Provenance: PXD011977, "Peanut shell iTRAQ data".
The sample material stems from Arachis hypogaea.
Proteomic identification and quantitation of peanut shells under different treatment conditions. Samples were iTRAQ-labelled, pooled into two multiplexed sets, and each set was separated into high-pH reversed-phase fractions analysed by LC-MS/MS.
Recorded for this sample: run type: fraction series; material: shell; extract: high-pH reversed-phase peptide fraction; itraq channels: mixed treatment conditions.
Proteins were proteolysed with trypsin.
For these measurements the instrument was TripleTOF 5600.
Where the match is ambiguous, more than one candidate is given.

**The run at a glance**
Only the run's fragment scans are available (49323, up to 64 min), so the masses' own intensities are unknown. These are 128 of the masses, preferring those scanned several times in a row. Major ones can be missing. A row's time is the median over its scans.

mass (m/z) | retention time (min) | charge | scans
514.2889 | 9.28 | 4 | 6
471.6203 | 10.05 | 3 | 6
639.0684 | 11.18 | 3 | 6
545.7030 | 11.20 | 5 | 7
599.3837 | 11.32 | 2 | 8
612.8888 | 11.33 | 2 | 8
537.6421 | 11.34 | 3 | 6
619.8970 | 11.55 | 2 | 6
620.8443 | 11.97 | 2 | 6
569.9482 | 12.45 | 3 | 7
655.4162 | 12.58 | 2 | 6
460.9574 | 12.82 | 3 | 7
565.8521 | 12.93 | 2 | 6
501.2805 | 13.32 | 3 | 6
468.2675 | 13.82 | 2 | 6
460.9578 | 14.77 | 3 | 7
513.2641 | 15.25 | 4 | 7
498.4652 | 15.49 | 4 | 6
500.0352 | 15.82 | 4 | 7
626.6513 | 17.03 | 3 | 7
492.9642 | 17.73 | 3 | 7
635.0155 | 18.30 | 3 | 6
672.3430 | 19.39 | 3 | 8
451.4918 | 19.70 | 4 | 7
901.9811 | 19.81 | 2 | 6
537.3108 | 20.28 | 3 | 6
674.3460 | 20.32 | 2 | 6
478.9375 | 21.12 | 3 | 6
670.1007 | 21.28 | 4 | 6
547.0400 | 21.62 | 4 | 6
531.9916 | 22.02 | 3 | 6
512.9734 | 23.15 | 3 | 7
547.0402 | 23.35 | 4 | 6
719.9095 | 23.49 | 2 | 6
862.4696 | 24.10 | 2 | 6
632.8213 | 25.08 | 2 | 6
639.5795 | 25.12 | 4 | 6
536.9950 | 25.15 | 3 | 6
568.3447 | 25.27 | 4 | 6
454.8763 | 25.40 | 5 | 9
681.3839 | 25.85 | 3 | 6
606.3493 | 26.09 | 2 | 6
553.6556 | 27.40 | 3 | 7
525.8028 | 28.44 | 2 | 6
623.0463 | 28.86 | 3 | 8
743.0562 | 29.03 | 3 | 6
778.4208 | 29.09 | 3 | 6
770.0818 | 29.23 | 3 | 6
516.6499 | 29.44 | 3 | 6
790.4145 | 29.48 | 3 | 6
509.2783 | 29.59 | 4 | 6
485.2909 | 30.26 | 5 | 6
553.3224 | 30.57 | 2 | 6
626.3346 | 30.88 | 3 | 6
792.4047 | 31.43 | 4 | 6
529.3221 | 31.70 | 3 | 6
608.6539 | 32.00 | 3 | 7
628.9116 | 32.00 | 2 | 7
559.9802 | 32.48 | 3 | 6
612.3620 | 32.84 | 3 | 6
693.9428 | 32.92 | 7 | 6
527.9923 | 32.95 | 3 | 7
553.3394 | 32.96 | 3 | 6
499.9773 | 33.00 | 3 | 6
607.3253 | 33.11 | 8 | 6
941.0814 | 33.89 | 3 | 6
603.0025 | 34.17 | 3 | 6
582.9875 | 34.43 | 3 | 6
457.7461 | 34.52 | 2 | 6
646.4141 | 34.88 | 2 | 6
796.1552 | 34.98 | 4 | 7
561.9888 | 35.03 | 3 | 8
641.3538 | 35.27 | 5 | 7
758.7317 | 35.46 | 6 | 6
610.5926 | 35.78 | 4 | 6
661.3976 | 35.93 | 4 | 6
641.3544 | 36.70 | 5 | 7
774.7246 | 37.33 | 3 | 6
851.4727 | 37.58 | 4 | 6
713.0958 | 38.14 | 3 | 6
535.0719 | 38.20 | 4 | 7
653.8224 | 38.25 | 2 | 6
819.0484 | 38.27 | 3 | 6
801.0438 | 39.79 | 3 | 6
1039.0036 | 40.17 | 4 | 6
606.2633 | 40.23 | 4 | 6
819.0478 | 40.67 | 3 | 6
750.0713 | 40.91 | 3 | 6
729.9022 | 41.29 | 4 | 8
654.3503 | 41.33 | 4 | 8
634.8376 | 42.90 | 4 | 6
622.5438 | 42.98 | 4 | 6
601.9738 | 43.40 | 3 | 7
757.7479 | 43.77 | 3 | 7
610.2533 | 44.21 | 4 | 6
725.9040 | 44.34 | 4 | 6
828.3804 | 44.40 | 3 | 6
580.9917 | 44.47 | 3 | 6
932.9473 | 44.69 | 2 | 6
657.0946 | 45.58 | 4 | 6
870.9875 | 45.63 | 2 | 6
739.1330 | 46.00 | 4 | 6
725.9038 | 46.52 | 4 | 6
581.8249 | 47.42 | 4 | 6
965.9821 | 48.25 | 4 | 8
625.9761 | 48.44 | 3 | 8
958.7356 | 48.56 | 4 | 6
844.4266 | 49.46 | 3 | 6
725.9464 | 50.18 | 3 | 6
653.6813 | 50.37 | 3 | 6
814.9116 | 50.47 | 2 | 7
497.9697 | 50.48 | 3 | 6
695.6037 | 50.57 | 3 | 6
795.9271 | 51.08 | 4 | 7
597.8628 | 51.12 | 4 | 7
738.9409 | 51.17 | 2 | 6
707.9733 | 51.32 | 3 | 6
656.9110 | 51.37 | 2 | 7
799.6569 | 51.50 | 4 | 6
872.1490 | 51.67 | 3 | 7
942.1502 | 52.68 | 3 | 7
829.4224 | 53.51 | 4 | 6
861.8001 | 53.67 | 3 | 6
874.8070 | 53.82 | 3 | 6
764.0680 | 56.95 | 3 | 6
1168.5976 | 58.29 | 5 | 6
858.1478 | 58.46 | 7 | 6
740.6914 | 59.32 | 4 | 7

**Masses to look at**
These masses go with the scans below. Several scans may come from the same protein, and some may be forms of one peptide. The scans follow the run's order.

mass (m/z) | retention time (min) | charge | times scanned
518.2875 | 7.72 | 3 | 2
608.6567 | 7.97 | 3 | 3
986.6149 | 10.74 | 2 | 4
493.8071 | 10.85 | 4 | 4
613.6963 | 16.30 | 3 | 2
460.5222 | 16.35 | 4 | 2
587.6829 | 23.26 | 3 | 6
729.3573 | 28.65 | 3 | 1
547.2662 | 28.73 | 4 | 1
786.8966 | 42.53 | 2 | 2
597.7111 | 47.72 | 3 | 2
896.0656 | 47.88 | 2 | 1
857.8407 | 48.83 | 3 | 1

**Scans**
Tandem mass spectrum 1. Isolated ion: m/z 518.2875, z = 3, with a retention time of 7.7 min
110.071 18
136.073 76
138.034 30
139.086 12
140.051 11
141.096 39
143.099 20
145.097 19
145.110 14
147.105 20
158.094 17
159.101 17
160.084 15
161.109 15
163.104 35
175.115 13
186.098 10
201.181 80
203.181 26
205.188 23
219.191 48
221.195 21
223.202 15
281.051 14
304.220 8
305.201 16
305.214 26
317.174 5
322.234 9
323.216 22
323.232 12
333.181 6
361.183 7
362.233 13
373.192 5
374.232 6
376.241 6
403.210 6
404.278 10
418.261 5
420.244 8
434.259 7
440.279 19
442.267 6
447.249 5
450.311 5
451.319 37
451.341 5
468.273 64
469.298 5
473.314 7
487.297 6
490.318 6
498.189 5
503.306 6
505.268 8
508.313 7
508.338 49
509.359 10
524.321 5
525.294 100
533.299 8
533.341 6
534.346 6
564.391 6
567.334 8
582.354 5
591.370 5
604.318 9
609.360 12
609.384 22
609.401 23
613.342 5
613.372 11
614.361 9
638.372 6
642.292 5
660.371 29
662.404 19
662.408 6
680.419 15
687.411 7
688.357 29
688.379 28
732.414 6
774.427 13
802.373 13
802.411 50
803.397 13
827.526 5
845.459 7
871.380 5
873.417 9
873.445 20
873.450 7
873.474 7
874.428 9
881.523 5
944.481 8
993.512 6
Fragment annotation:
* 451.319 = y1 +K(itraq8)
* 508.338 = y2 +G
* 609.384 = y3 +T
* 305.201 = y3(2+)
* 680.419 = y4 +A
* 376.241 = y5(2+) +A
* 468.273 = b1 +(itraq8)-Y
* 525.294 = b2 +G
* 688.357 = b3 +Y
* 802.411 = b4 +N
* 873.445 = b5 +A
* 944.481 = b6 +A
* 591.370 = y3-18
* 662.408 = y4-18
* 440.279 = a1
* 660.371 = a3
* 136.073 = immonium Y
* 305.214 = cleaved tag
Leading candidate: (itraq8)-YGYNAATGK(itraq8) - confident
Protein: RuBisCO large subunit-binding protein subunit beta (Ahy_A07g036958, A0A445CHG7)

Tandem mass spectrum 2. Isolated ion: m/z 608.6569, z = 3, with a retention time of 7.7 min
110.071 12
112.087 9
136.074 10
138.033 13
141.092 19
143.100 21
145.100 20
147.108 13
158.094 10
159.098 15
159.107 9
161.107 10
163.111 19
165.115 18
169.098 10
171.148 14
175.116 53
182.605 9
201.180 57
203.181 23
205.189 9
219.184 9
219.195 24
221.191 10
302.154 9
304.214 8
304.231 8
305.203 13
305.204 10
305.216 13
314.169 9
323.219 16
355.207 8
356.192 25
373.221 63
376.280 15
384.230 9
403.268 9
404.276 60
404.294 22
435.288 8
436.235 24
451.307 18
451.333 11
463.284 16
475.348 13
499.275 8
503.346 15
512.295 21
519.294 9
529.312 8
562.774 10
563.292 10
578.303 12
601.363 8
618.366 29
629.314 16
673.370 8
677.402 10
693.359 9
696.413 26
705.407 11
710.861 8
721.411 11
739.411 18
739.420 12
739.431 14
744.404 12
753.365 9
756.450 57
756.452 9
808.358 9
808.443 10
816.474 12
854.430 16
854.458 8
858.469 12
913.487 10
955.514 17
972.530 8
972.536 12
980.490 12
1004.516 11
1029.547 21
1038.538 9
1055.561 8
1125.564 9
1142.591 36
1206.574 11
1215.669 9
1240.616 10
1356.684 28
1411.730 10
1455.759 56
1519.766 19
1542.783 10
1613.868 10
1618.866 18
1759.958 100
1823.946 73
Fragment annotation:
* 175.116 = y1 +R
* 373.221 = y3 +PT
* 529.312 = y4 +R
* 756.450 = y6 +NL
* 436.235 = y7(2+) +D
* 972.530 = y8 +T
* 1206.574 = y10 +SM(ox)
* 404.276 = b1 +(itraq8)-V
* 503.346 = b2 +V
* 618.366 = b3 +D
* 705.407 = b4 +S
* 158.094 = y1-17
* 355.207 = y3-18
* 356.192 = y3-17
* 512.295 = y4-17
* 739.420 = y6-17
* 854.458 = y7-17
* 376.280 = a1
* 475.348 = a2
* 677.402 = a4
* 1823.946 = p
* 384.230 = NLR internal
* 112.087 = immonium R-17
Leading candidate: (itraq8)-VVDSM(ox)TDNLRPTR - confident
Protein: Pyruvate kinase (Ahy_A02g005572, A0A445E7K7)

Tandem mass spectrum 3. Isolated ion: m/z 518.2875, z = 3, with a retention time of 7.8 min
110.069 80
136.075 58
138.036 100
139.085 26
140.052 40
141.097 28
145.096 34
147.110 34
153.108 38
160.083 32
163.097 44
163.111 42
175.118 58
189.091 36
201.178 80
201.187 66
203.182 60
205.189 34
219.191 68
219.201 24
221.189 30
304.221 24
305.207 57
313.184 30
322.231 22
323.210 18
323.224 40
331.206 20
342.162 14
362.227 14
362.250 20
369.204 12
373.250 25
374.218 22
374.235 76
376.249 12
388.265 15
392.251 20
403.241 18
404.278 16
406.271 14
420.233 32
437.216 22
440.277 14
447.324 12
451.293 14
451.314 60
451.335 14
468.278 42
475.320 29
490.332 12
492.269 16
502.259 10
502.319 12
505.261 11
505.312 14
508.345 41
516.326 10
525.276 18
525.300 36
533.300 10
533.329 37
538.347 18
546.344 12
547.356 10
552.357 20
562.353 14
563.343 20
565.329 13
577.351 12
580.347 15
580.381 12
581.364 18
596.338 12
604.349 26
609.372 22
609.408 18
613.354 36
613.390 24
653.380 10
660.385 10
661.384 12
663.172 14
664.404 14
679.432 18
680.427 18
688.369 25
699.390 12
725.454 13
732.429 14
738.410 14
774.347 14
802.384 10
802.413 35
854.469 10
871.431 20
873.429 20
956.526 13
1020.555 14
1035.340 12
The same precursor as scan 1 and at about the same time. The peaks in common include that scan's b1, b2, b3, b4, b5, y1, y2 and y4.
Fragment annotation:
* 451.314 = y1 +K(itraq8)
* 508.345 = y2 +G
* 680.427 = y4 +AT
* 468.278 = b1 +(itraq8)-Y
* 525.300 = b2 +G
* 688.369 = b3 +Y
* 802.413 = b4 +N
* 873.429 = b5 +A
* 490.332 = y2-18
* 440.277 = a1
* 136.075 = immonium Y
Leading candidate: (itraq8)-YGYNAATGK(itraq8) - probable
Protein: RuBisCO large subunit-binding protein subunit beta (Ahy_A07g036958, A0A445CHG7)

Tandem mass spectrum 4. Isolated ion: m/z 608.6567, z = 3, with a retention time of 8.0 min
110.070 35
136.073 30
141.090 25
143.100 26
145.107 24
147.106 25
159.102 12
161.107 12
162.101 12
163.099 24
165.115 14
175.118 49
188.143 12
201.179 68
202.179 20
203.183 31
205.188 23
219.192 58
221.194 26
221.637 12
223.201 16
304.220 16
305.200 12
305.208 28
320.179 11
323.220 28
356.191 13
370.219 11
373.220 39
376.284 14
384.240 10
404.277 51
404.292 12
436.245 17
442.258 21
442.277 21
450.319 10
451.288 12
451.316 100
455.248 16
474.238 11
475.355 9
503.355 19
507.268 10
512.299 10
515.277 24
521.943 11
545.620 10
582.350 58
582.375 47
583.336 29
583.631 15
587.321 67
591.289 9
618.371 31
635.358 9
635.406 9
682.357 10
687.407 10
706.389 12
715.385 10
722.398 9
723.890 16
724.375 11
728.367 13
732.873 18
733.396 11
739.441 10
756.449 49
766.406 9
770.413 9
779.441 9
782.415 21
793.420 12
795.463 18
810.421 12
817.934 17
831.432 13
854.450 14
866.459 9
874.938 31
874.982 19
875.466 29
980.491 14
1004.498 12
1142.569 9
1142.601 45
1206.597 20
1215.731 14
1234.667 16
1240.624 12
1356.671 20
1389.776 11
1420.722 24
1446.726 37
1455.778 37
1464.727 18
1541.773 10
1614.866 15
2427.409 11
The same precursor as scan 2 and at about the same time. Recurring here: scan 2's b1, b2, b3, y1, y3, y6, y7(2+) and y10.
Fragment annotation:
* 175.118 = y1 +R
* 373.220 = y3 +PT
* 756.449 = y6 +NLR
* 436.245 = y7(2+) +D
* 1206.597 = y10 +SM(ox)T
* 404.277 = b1 +(itraq8)-V
* 503.355 = b2 +V
* 618.371 = b3 +D
* 356.191 = y3-17
* 512.299 = y4-17
* 370.219 = y6-17(2+)
* 854.450 = y7-17
* 687.407 = b4-18
* 376.284 = a1
* 475.355 = a2
Leading candidate: (itraq8)-VVDSM(ox)TDNLRPTR - confident
Protein: Pyruvate kinase (Ahy_A02g005572, A0A445E7K7)

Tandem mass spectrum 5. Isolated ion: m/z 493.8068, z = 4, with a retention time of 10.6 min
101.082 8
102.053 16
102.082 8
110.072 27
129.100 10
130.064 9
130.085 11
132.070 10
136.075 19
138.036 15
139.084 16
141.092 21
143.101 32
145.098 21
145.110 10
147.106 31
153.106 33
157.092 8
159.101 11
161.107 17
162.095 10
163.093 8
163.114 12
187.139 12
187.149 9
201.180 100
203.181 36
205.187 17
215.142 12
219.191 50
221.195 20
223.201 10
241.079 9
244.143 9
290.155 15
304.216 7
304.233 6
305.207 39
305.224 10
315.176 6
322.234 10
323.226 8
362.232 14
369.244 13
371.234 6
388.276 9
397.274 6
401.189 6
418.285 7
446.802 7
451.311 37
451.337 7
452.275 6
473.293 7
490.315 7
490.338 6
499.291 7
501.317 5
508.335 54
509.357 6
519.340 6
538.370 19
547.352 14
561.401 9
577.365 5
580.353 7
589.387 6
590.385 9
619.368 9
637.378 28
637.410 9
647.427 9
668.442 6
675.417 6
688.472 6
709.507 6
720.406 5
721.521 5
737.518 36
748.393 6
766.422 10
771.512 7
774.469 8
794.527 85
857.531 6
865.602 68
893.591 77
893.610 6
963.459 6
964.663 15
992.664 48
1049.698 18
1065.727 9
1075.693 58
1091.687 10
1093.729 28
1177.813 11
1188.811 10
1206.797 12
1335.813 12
Fragment annotation:
* 451.311 = y1 +K(itraq8)
* 508.335 = y2 +G
* 637.378 = y3 +E
* 766.422 = y4 +E
* 737.518 = b1 +(itraq8)-K(itraq8)
* 794.527 = b2 +G
* 893.610 = b3 +V
* 992.664 = b4 +V
* 1093.729 = b5 +T
* 547.352 = b5(2+)
* 1206.797 = b6 +L
* 1335.813 = b7 +E
* 619.368 = y3-18
* 1075.693 = b5-18
* 709.507 = a1
* 865.602 = a3
* 102.053 = immonium E
Leading candidate: (itraq8)-K(itraq8)GVVTLEEGK(itraq8) - confident
Protein: RuBisCO large subunit-binding protein subunit beta (Ahy_A07g036958, A0A445CHG7)

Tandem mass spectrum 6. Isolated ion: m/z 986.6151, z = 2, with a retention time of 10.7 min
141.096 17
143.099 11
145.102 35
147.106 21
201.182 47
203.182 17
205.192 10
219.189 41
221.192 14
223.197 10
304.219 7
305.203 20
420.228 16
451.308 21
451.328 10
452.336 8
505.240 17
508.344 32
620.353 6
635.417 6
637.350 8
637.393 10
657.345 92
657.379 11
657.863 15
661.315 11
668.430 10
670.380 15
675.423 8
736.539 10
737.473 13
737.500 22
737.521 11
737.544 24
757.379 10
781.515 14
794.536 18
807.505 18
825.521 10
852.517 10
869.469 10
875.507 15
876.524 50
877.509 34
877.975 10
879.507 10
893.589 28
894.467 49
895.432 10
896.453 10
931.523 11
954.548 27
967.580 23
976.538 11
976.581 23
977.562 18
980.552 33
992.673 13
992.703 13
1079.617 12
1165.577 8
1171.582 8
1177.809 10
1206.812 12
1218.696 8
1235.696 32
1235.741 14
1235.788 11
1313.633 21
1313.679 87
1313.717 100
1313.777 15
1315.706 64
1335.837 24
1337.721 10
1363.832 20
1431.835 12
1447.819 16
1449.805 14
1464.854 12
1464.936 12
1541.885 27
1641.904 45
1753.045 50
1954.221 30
The same neutral mass as scan 5, at another charge and at about the same time. The peaks in common include that scan's b1, b2, b4, b6, b7, y2 and y3.
Fragment annotation:
* 508.344 = y2 +GK(itraq8)
* 637.393 = y3 +E
* 879.507 = y5 +LE
* 980.552 = y6 +T
* 1079.617 = y7 +V
* 1235.696 = y9 +GV
* 737.521 = b1 +(itraq8)-K(itraq8)
* 794.536 = b2 +G
* 893.589 = b3 +V
* 992.673 = b4 +V
* 1206.812 = b6 +TL
* 1335.837 = b7 +E
* 668.430 = b7(2+)
* 620.353 = y3-17
* 1218.696 = y9-17
Leading candidate: (itraq8)-K(itraq8)GVVTLEEGK(itraq8) - probable
Protein: RuBisCO large subunit-binding protein subunit beta (Ahy_A07g036958, A0A445CHG7)

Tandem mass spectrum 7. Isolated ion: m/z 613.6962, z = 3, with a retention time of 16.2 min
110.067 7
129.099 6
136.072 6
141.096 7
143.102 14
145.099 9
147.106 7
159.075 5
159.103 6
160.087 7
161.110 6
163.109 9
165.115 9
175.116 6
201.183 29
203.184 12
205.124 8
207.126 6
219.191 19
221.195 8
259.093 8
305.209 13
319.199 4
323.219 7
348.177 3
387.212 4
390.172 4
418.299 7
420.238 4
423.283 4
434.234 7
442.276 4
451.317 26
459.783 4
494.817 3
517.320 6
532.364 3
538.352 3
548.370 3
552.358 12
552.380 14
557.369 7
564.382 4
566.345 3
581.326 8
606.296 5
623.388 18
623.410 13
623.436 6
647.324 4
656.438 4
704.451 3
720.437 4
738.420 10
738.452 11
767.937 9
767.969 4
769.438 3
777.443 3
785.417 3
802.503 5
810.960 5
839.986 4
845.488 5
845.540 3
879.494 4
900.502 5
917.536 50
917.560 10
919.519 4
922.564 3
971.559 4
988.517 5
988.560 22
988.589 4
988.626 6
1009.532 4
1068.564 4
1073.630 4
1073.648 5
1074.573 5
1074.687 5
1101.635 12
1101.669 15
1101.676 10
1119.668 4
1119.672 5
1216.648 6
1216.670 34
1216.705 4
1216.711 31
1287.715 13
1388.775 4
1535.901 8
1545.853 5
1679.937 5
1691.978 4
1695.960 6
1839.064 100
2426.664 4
Fragment annotation:
* 451.317 = y1 +K(itraq8)
* 552.358 = y2 +T
* 623.410 = y3 +A
* 738.420 = y4 +N(deam)
* 922.564 = y6 +AL
* 418.299 = b1 +(itraq8)-L
* 802.503 = b4 +RVE
* 917.536 = b5 +D
* 988.560 = b6 +A
* 1101.669 = b7 +L
* 1216.670 = b8 +N(deam)
* 1287.715 = b9 +A
* 1388.775 = b10 +T
* 557.369 = b2-17
* 656.438 = b3-17
* 900.502 = b5-17
* 971.559 = b6-17
* 1839.064 = p
* 305.209 = cleaved tag
Leading candidate: (itraq8)-LRVEDALN(deam)ATK(itraq8) - confident
Protein: RuBisCO large subunit-binding protein subunit beta (Ahy_A07g036958, A0A445CHG7)

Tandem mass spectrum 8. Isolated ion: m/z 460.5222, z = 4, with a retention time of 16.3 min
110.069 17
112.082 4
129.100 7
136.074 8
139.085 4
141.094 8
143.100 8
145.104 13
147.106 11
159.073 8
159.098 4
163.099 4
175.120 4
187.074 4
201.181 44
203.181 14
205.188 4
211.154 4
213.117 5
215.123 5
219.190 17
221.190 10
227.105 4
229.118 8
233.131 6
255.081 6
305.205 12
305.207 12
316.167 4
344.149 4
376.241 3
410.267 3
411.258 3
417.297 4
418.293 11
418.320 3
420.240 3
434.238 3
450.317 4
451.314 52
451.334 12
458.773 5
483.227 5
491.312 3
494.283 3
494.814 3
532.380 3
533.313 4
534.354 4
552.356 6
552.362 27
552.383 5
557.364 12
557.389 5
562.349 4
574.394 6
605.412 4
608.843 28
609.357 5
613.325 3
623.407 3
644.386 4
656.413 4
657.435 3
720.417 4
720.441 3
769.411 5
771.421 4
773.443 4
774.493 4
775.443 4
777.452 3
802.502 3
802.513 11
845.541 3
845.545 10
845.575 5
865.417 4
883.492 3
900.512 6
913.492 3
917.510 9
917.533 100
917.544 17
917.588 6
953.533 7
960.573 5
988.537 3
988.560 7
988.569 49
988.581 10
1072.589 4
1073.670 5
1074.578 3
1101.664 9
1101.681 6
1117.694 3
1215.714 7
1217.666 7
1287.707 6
The same neutral mass as scan 7, at another charge and at about the same time. The peaks in common include scan 7's b4, b5, b6, b7, b9, y1, y2 and y3.
Fragment annotation:
* 451.314 = y1 +K(itraq8)
* 552.362 = y2 +T
* 623.407 = y3 +A
* 418.293 = b1 +(itraq8)-L
* 574.394 = b2 +R
* 802.513 = b4 +VE
* 917.533 = b5 +D
* 988.569 = b6 +A
* 1101.664 = b7 +L
* 608.843 = b8(2+) +N(deam)
* 1287.707 = b9 +A
* 534.354 = y2-18
* 720.417 = y4-18
* 557.364 = b2-17
* 900.512 = b5-17
* 960.573 = a6
Leading candidate: (itraq8)-LRVEDALN(deam)ATK(itraq8) - probable
Protein: RuBisCO large subunit-binding protein subunit beta (Ahy_A07g036958, A0A445CHG7)

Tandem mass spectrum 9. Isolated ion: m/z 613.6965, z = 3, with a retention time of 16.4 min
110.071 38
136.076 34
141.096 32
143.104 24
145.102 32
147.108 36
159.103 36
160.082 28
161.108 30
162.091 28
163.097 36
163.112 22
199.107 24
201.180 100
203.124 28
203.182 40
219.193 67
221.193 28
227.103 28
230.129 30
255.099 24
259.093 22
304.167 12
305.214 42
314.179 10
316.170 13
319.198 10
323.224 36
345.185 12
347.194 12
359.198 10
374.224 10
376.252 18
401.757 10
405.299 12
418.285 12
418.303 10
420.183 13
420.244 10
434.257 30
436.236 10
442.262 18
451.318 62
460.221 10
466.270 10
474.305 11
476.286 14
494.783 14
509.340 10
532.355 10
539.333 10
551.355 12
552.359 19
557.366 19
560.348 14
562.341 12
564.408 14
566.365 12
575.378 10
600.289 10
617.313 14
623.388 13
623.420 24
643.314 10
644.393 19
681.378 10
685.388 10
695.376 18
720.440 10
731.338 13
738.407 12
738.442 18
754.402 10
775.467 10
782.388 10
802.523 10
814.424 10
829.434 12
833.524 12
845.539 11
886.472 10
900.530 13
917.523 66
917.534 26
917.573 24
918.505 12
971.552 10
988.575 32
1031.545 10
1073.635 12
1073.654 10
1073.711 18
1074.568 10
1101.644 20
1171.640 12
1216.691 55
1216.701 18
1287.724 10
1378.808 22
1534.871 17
Same precursor as scan 7 and at about the same time. Recurring here: that scan's b1, b5, b6, b8, b9, y1 and y2.
Fragment annotation:
* 451.318 = y1 +K(itraq8)
* 552.359 = y2 +T
* 738.442 = y4 +N(deam)A
* 418.303 = b1 +(itraq8)-L
* 802.523 = b4 +RVE
* 401.757 = b4(2+)
* 917.534 = b5 +D
* 988.575 = b6 +A
* 494.783 = b6(2+)
* 1101.644 = b7 +L
* 1216.691 = b8 +N(deam)
* 1287.724 = b9 +A
* 557.366 = b2-17
* 971.552 = b6-17
* 305.214 = cleaved tag
Leading candidate: (itraq8)-LRVEDALN(deam)ATK(itraq8) - confident
Protein: RuBisCO large subunit-binding protein subunit beta (Ahy_A07g036958, A0A445CHG7)

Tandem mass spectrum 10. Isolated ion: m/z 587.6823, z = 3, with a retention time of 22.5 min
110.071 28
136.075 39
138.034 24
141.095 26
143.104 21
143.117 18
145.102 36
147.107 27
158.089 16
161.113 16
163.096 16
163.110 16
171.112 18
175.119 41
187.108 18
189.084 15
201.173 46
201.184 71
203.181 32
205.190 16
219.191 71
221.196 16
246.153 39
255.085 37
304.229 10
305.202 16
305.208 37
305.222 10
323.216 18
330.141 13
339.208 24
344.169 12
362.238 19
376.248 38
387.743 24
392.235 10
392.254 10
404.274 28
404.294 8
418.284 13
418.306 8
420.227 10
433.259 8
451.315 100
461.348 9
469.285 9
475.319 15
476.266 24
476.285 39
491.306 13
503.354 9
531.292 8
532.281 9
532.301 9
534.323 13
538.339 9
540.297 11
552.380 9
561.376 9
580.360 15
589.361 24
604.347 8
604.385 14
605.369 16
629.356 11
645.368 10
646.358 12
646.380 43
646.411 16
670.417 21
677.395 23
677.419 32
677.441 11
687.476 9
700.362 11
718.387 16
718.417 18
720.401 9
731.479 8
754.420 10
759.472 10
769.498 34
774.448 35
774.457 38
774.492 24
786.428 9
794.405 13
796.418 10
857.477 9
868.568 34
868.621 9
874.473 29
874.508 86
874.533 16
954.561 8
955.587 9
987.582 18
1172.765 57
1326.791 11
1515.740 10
Fragment annotation:
* 451.315 = y1 +K(itraq8)
* 580.360 = y2 +E
* 677.419 = y3 +P
* 339.208 = y3(2+)
* 774.457 = y4 +P
* 387.743 = y4(2+)
* 362.238 = b1 +(itraq8)-G
* 476.285 = b2 +N
* 589.361 = b3 +L
* 646.380 = b4 +G
* 759.472 = b5 +I
* 874.508 = b6 +D
* 987.582 = b7 +L
* 629.356 = b4-17
* 857.477 = b6-17
* 561.376 = a3
* 731.479 = a5
Leading candidate: (itraq8)-GNLGIDLPPEK(itraq8) - confident
Protein: Pyruvate kinase (Ahy_A02g005572, A0A445E7K7)

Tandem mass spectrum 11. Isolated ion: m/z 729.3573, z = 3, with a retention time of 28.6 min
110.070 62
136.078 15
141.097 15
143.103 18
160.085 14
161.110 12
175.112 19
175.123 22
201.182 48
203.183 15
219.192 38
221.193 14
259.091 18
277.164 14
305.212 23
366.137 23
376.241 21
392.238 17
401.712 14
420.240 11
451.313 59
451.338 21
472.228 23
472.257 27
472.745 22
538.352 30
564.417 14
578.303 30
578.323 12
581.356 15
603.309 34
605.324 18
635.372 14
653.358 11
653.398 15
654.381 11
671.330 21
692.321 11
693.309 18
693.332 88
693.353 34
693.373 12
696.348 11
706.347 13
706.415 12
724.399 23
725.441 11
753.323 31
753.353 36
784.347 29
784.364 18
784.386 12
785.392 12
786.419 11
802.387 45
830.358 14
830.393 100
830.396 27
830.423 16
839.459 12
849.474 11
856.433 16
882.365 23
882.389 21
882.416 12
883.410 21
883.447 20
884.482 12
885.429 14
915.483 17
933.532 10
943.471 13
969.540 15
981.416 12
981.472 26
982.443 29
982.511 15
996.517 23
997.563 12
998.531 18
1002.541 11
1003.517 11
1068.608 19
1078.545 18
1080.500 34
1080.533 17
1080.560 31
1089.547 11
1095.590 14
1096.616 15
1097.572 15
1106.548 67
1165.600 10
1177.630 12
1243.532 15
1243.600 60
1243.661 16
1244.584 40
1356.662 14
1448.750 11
Fragment annotation:
* 753.323 = y6
* 882.389 = y7 +E
* 1080.500 = y9 +VV
* 1243.600 = y10 +Y
* 1356.662 = y11 +L
* 392.238 = b1 +(itraq8)-S
* 578.303 = b3 +AD
* 693.332 = b4 +N(deam)
* 830.393 = b5 +H
* 943.471 = b6 +L
* 1106.548 = b7 +Y
* 603.309 = b8(2+) +V
* 802.387 = b12-18(2+)
* 915.483 = a6
* 1078.545 = a7
* 110.070 = immonium H
* 136.078 = immonium Y
* 305.212 = cleaved tag
Leading candidate: (itraq8)-SADN(deam)HLYVVEGMQFDR - confident
Protein: RuBisCO large subunit-binding protein subunit beta (Ahy_A07g036958, A0A445CHG7)

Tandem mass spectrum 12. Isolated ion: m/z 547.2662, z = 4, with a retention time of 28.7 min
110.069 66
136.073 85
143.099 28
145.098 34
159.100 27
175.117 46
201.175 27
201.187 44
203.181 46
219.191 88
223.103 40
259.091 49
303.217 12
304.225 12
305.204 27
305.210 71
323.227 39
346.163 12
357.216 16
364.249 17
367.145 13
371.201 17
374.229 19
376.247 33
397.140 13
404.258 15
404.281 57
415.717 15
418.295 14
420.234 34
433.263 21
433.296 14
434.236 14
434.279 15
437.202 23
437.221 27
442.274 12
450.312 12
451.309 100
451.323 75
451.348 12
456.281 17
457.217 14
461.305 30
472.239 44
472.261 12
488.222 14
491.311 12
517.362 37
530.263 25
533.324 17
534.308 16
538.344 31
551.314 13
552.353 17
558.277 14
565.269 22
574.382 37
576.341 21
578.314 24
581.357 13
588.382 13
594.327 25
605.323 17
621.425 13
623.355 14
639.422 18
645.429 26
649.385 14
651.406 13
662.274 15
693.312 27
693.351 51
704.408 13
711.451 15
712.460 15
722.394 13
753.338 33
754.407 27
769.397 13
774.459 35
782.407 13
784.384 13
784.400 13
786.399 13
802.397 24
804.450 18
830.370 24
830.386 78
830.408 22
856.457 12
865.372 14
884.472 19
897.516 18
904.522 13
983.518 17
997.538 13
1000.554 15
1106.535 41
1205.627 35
The same neutral mass as scan 11, at another charge and at about the same time. The peaks in common include scan 11's b3, b5, b7 and y6.
Fragment annotation:
* 175.117 = y1 +R
* 437.221 = y3 +FD
* 565.269 = y4 +Q
* 753.338 = y6 +GM
* 578.314 = b3 +(itraq8)-SAD
* 830.386 = b5 +N(deam)H
* 472.239 = b6(2+) +L
* 1106.535 = b7 +Y
* 1205.627 = b8 +V
* 802.397 = b12-18(2+)
* 364.249 = a1
* 110.069 = immonium H
* 136.073 = immonium Y
* 305.210 = cleaved tag
Leading candidate: (itraq8)-SADN(deam)HLYVVEGMQFDR - probable
Protein: RuBisCO large subunit-binding protein subunit beta (Ahy_A07g036958, A0A445CHG7)

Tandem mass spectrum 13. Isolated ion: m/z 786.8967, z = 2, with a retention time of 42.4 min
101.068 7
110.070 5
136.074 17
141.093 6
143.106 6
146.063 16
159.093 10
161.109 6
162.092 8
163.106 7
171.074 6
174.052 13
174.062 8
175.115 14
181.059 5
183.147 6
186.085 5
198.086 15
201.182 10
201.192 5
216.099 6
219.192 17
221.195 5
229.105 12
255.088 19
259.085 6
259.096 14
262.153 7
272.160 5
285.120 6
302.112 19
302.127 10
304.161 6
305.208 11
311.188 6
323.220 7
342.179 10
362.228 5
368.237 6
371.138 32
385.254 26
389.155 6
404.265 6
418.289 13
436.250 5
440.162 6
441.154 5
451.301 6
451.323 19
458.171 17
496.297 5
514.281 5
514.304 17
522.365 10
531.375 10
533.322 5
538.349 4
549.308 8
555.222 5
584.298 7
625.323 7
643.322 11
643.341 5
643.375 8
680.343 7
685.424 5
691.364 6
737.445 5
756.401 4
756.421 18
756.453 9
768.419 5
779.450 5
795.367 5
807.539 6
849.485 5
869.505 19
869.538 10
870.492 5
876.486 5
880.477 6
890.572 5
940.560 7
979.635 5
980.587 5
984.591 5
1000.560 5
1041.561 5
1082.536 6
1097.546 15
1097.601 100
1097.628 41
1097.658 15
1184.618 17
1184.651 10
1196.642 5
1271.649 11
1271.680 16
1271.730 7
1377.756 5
Fragment annotation:
* 175.115 = y1 +R
* 385.254 = y3 +PI
* 514.304 = y4 +E
* 643.341 = y5 +E
* 756.421 = y6 +L
* 869.505 = y7 +L
* 1000.560 = y8 +M
* 1097.601 = y9 +P
* 549.308 = y9(2+)
* 1184.651 = y10 +S
* 1271.680 = y11 +S
* 174.062 = b1 +(ac)-M
* 302.112 = b2 +Q
* 389.155 = b3 +S
* 496.297 = y4-18
* 625.323 = y5-18
* 584.298 = y10-17(2+)
* 691.364 = y12-18(2+)
* 371.138 = b3-18
* 458.171 = b4-18
* 555.222 = b5-18
* 146.063 = a1
Leading candidate: (ac)-MQSSPMLLEEPIR - confident
Protein: a variant or close relative of Pyruvate kinase (Ahy_A02g005572, A0A445E7K7)

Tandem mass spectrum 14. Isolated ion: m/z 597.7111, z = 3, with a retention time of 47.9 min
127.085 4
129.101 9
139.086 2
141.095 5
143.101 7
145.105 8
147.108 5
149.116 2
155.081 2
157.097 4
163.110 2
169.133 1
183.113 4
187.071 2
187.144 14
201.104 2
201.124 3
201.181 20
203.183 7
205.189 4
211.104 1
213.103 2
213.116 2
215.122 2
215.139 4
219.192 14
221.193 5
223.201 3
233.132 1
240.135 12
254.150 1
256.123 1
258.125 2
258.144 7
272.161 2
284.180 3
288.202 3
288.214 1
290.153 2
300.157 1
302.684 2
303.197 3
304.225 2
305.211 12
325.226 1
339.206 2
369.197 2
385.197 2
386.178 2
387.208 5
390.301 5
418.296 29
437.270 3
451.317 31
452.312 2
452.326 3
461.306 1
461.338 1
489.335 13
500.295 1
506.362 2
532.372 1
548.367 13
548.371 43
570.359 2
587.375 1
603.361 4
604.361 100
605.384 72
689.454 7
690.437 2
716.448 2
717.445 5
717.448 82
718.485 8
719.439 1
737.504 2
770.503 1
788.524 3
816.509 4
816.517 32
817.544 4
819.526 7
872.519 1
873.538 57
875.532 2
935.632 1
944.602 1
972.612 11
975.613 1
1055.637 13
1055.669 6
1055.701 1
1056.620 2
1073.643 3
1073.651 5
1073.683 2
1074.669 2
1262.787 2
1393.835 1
Fragment annotation:
* 451.317 = y1 +K(itraq8)
* 548.371 = y2 +P
* 605.384 = y3 +G
* 303.197 = y3(2+)
* 718.485 = y4 +L
* 819.526 = y5 +T
* 975.613 = y7 +GV
* 1074.669 = y8 +V
* 418.296 = b1 +(itraq8)-L
* 489.335 = b2 +A
* 604.361 = b3 +D
* 717.445 = b4 +L
* 816.517 = b5 +V
* 873.538 = b6 +G
* 972.612 = b7 +V
* 1073.651 = b8 +T
* 1055.637 = b8-18
* 390.301 = a1
* 461.338 = a2
* 689.454 = a4
* 944.602 = a7
* 127.085 = GP-28 internal
* 129.101 = VG-28 internal
* 155.081 = GP internal
* 157.097 = VG internal
* 183.113 = VT-18 internal
* 187.071 = AD internal
* 187.144 = TL-28 internal
* 201.124 = VT internal
* 215.139 = TL internal
* 240.135 = GVT-18 internal
* 254.150 = TLG-18 internal
* 258.144 = GVT internal
* 272.161 = TLG internal
* 300.157 = ADL internal
* 305.211 = cleaved tag
Leading candidate: (itraq8)-LADLVGVTLGPK(itraq8) - confident
Protein: RuBisCO large subunit-binding protein subunit beta (Ahy_A07g036958, A0A445CHG7)

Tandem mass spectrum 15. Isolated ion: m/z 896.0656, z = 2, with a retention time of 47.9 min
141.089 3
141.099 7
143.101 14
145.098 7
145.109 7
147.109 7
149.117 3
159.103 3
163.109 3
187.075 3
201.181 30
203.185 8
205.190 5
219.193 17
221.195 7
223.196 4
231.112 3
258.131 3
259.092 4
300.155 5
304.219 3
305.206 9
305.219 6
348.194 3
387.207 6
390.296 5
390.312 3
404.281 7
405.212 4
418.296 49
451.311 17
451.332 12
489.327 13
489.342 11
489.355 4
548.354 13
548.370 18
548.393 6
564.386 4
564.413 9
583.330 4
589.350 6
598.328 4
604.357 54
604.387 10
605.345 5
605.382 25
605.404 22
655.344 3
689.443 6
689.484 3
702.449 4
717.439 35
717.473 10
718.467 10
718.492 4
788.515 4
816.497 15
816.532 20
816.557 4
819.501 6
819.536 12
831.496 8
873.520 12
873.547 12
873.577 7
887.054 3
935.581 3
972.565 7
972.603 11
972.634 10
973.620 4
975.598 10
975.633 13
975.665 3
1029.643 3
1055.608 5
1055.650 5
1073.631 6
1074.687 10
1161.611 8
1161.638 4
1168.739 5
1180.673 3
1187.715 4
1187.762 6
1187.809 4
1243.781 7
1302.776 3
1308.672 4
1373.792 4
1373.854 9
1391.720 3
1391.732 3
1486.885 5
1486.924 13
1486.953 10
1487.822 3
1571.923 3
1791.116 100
Same neutral mass as scan 14, in a different charge state and at about the same time. Shared peaks include scan 14's b7, b8, y1, y2, y3, y5, y7 and y8.
Fragment annotation:
* 451.311 = y1 +K(itraq8)
* 548.370 = y2 +P
* 605.382 = y3 +G
* 718.467 = y4 +L
* 819.536 = y5 +T
* 975.598 = y7 +GV
* 1074.687 = y8 +V
* 1187.762 = y9 +L
* 1302.776 = y10 +D
* 1373.854 = y11 +A
* 418.296 = b1 +(itraq8)-L
* 489.327 = b2 +A
* 604.357 = b3 +D
* 717.439 = b4 +L
* 816.497 = b5 +V
* 873.547 = b6 +G
* 972.603 = b7 +V
* 1073.631 = b8 +T
* 1243.781 = b10 +LG
* 1055.650 = b8-18
* 1168.739 = b9-18
* 390.296 = a1
* 689.443 = a4
* 788.515 = a5
* 887.054 = p-18(2+)
* 1791.116 = p
* 300.155 = ADL internal
Leading candidate: (itraq8)-LADLVGVTLGPK(itraq8) - confident
Protein: RuBisCO large subunit-binding protein subunit beta (Ahy_A07g036958, A0A445CHG7)

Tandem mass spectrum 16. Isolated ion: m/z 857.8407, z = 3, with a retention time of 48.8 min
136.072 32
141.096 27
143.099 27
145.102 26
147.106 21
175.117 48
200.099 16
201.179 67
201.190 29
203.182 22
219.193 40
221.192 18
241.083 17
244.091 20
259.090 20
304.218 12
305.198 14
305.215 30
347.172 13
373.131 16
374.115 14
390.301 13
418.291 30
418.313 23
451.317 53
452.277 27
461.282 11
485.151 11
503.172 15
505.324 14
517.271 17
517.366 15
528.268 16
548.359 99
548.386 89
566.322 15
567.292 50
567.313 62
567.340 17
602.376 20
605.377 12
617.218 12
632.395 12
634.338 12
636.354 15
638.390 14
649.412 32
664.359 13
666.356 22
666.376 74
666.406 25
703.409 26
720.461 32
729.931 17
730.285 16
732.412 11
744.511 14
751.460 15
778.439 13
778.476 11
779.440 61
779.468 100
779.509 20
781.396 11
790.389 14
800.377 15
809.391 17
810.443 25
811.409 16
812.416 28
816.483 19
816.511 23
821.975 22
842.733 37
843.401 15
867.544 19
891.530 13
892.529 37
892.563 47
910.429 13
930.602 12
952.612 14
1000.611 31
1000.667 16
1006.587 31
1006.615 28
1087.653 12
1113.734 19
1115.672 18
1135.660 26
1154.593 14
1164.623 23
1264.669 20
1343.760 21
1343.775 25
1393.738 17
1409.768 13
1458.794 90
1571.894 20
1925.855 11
Fragment annotation:
* 175.117 = y1 +R
* 703.409 = y7
* 816.483 = y8 +L
* 1000.611 = y10 +AI
* 1343.760 = y13 +DDI
* 810.443 = y15(2+) +YL
* 952.612 = b3 +(itraq8)-K(itraq8)SQ
* 1115.672 = b4 +Y
* 1343.775 = b6 +LD
* 1458.794 = b7 +D
* 1571.894 = b8 +I
* 821.975 = b9(2+) +A
* 548.359 = y11-18(2+)
Leading candidate: (itraq8)-K(itraq8)SQYLDDIAILTGGTVIR - confident
Protein: RuBisCO large subunit-binding protein subunit beta (Ahy_A07g036958, A0A445CHG7)

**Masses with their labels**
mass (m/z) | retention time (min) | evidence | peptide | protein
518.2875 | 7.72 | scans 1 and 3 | (itraq8)-YGYNAATGK(itraq8) | RuBisCO large subunit-binding protein subunit beta (A0A445CHG7)
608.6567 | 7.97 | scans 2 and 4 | (itraq8)-VVDSM(ox)TDNLRPTR | Pyruvate kinase (A0A445E7K7)
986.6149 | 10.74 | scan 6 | (itraq8)-K(itraq8)GVVTLEEGK(itraq8) | RuBisCO large subunit-binding protein subunit beta (A0A445CHG7)
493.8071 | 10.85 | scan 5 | (itraq8)-K(itraq8)GVVTLEEGK(itraq8) | RuBisCO large subunit-binding protein subunit beta (A0A445CHG7)
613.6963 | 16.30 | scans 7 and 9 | (itraq8)-LRVEDALN(deam)ATK(itraq8) | RuBisCO large subunit-binding protein subunit beta (A0A445CHG7)
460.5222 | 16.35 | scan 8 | (itraq8)-LRVEDALN(deam)ATK(itraq8) | RuBisCO large subunit-binding protein subunit beta (A0A445CHG7)
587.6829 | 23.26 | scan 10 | (itraq8)-GNLGIDLPPEK(itraq8) | Pyruvate kinase (A0A445E7K7)
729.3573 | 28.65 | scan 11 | (itraq8)-SADN(deam)HLYVVEGMQFDR | RuBisCO large subunit-binding protein subunit beta (A0A445CHG7)
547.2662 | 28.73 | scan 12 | (itraq8)-SADN(deam)HLYVVEGMQFDR | RuBisCO large subunit-binding protein subunit beta (A0A445CHG7)
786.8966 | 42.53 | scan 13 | (ac)-MQSSPMLLEEPIR | a variant or close relative of Pyruvate kinase (A0A445E7K7)
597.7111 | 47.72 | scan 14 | (itraq8)-LADLVGVTLGPK(itraq8) | RuBisCO large subunit-binding protein subunit beta (A0A445CHG7)
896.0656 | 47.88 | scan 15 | (itraq8)-LADLVGVTLGPK(itraq8) | RuBisCO large subunit-binding protein subunit beta (A0A445CHG7)
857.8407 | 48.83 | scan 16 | (itraq8)-K(itraq8)SQYLDDIAILTGGTVIR | RuBisCO large subunit-binding protein subunit beta (A0A445CHG7)

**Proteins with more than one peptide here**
- Scans 1, 3, 5, 6, 7, 8, 9, 11, 12, 14, 15 and 16: 6 peptides of RuBisCO large subunit-binding protein subunit beta (Ahy_A07g036958, A0A445CHG7). These scans cover residues 80-91, 228-253, 341-358, 450-460 and 535-543 of its 602 residues.
- Scans 2, 4, 10 and 13: 3 peptides of Pyruvate kinase (Ahy_A02g005572, A0A445E7K7) or of its close relatives.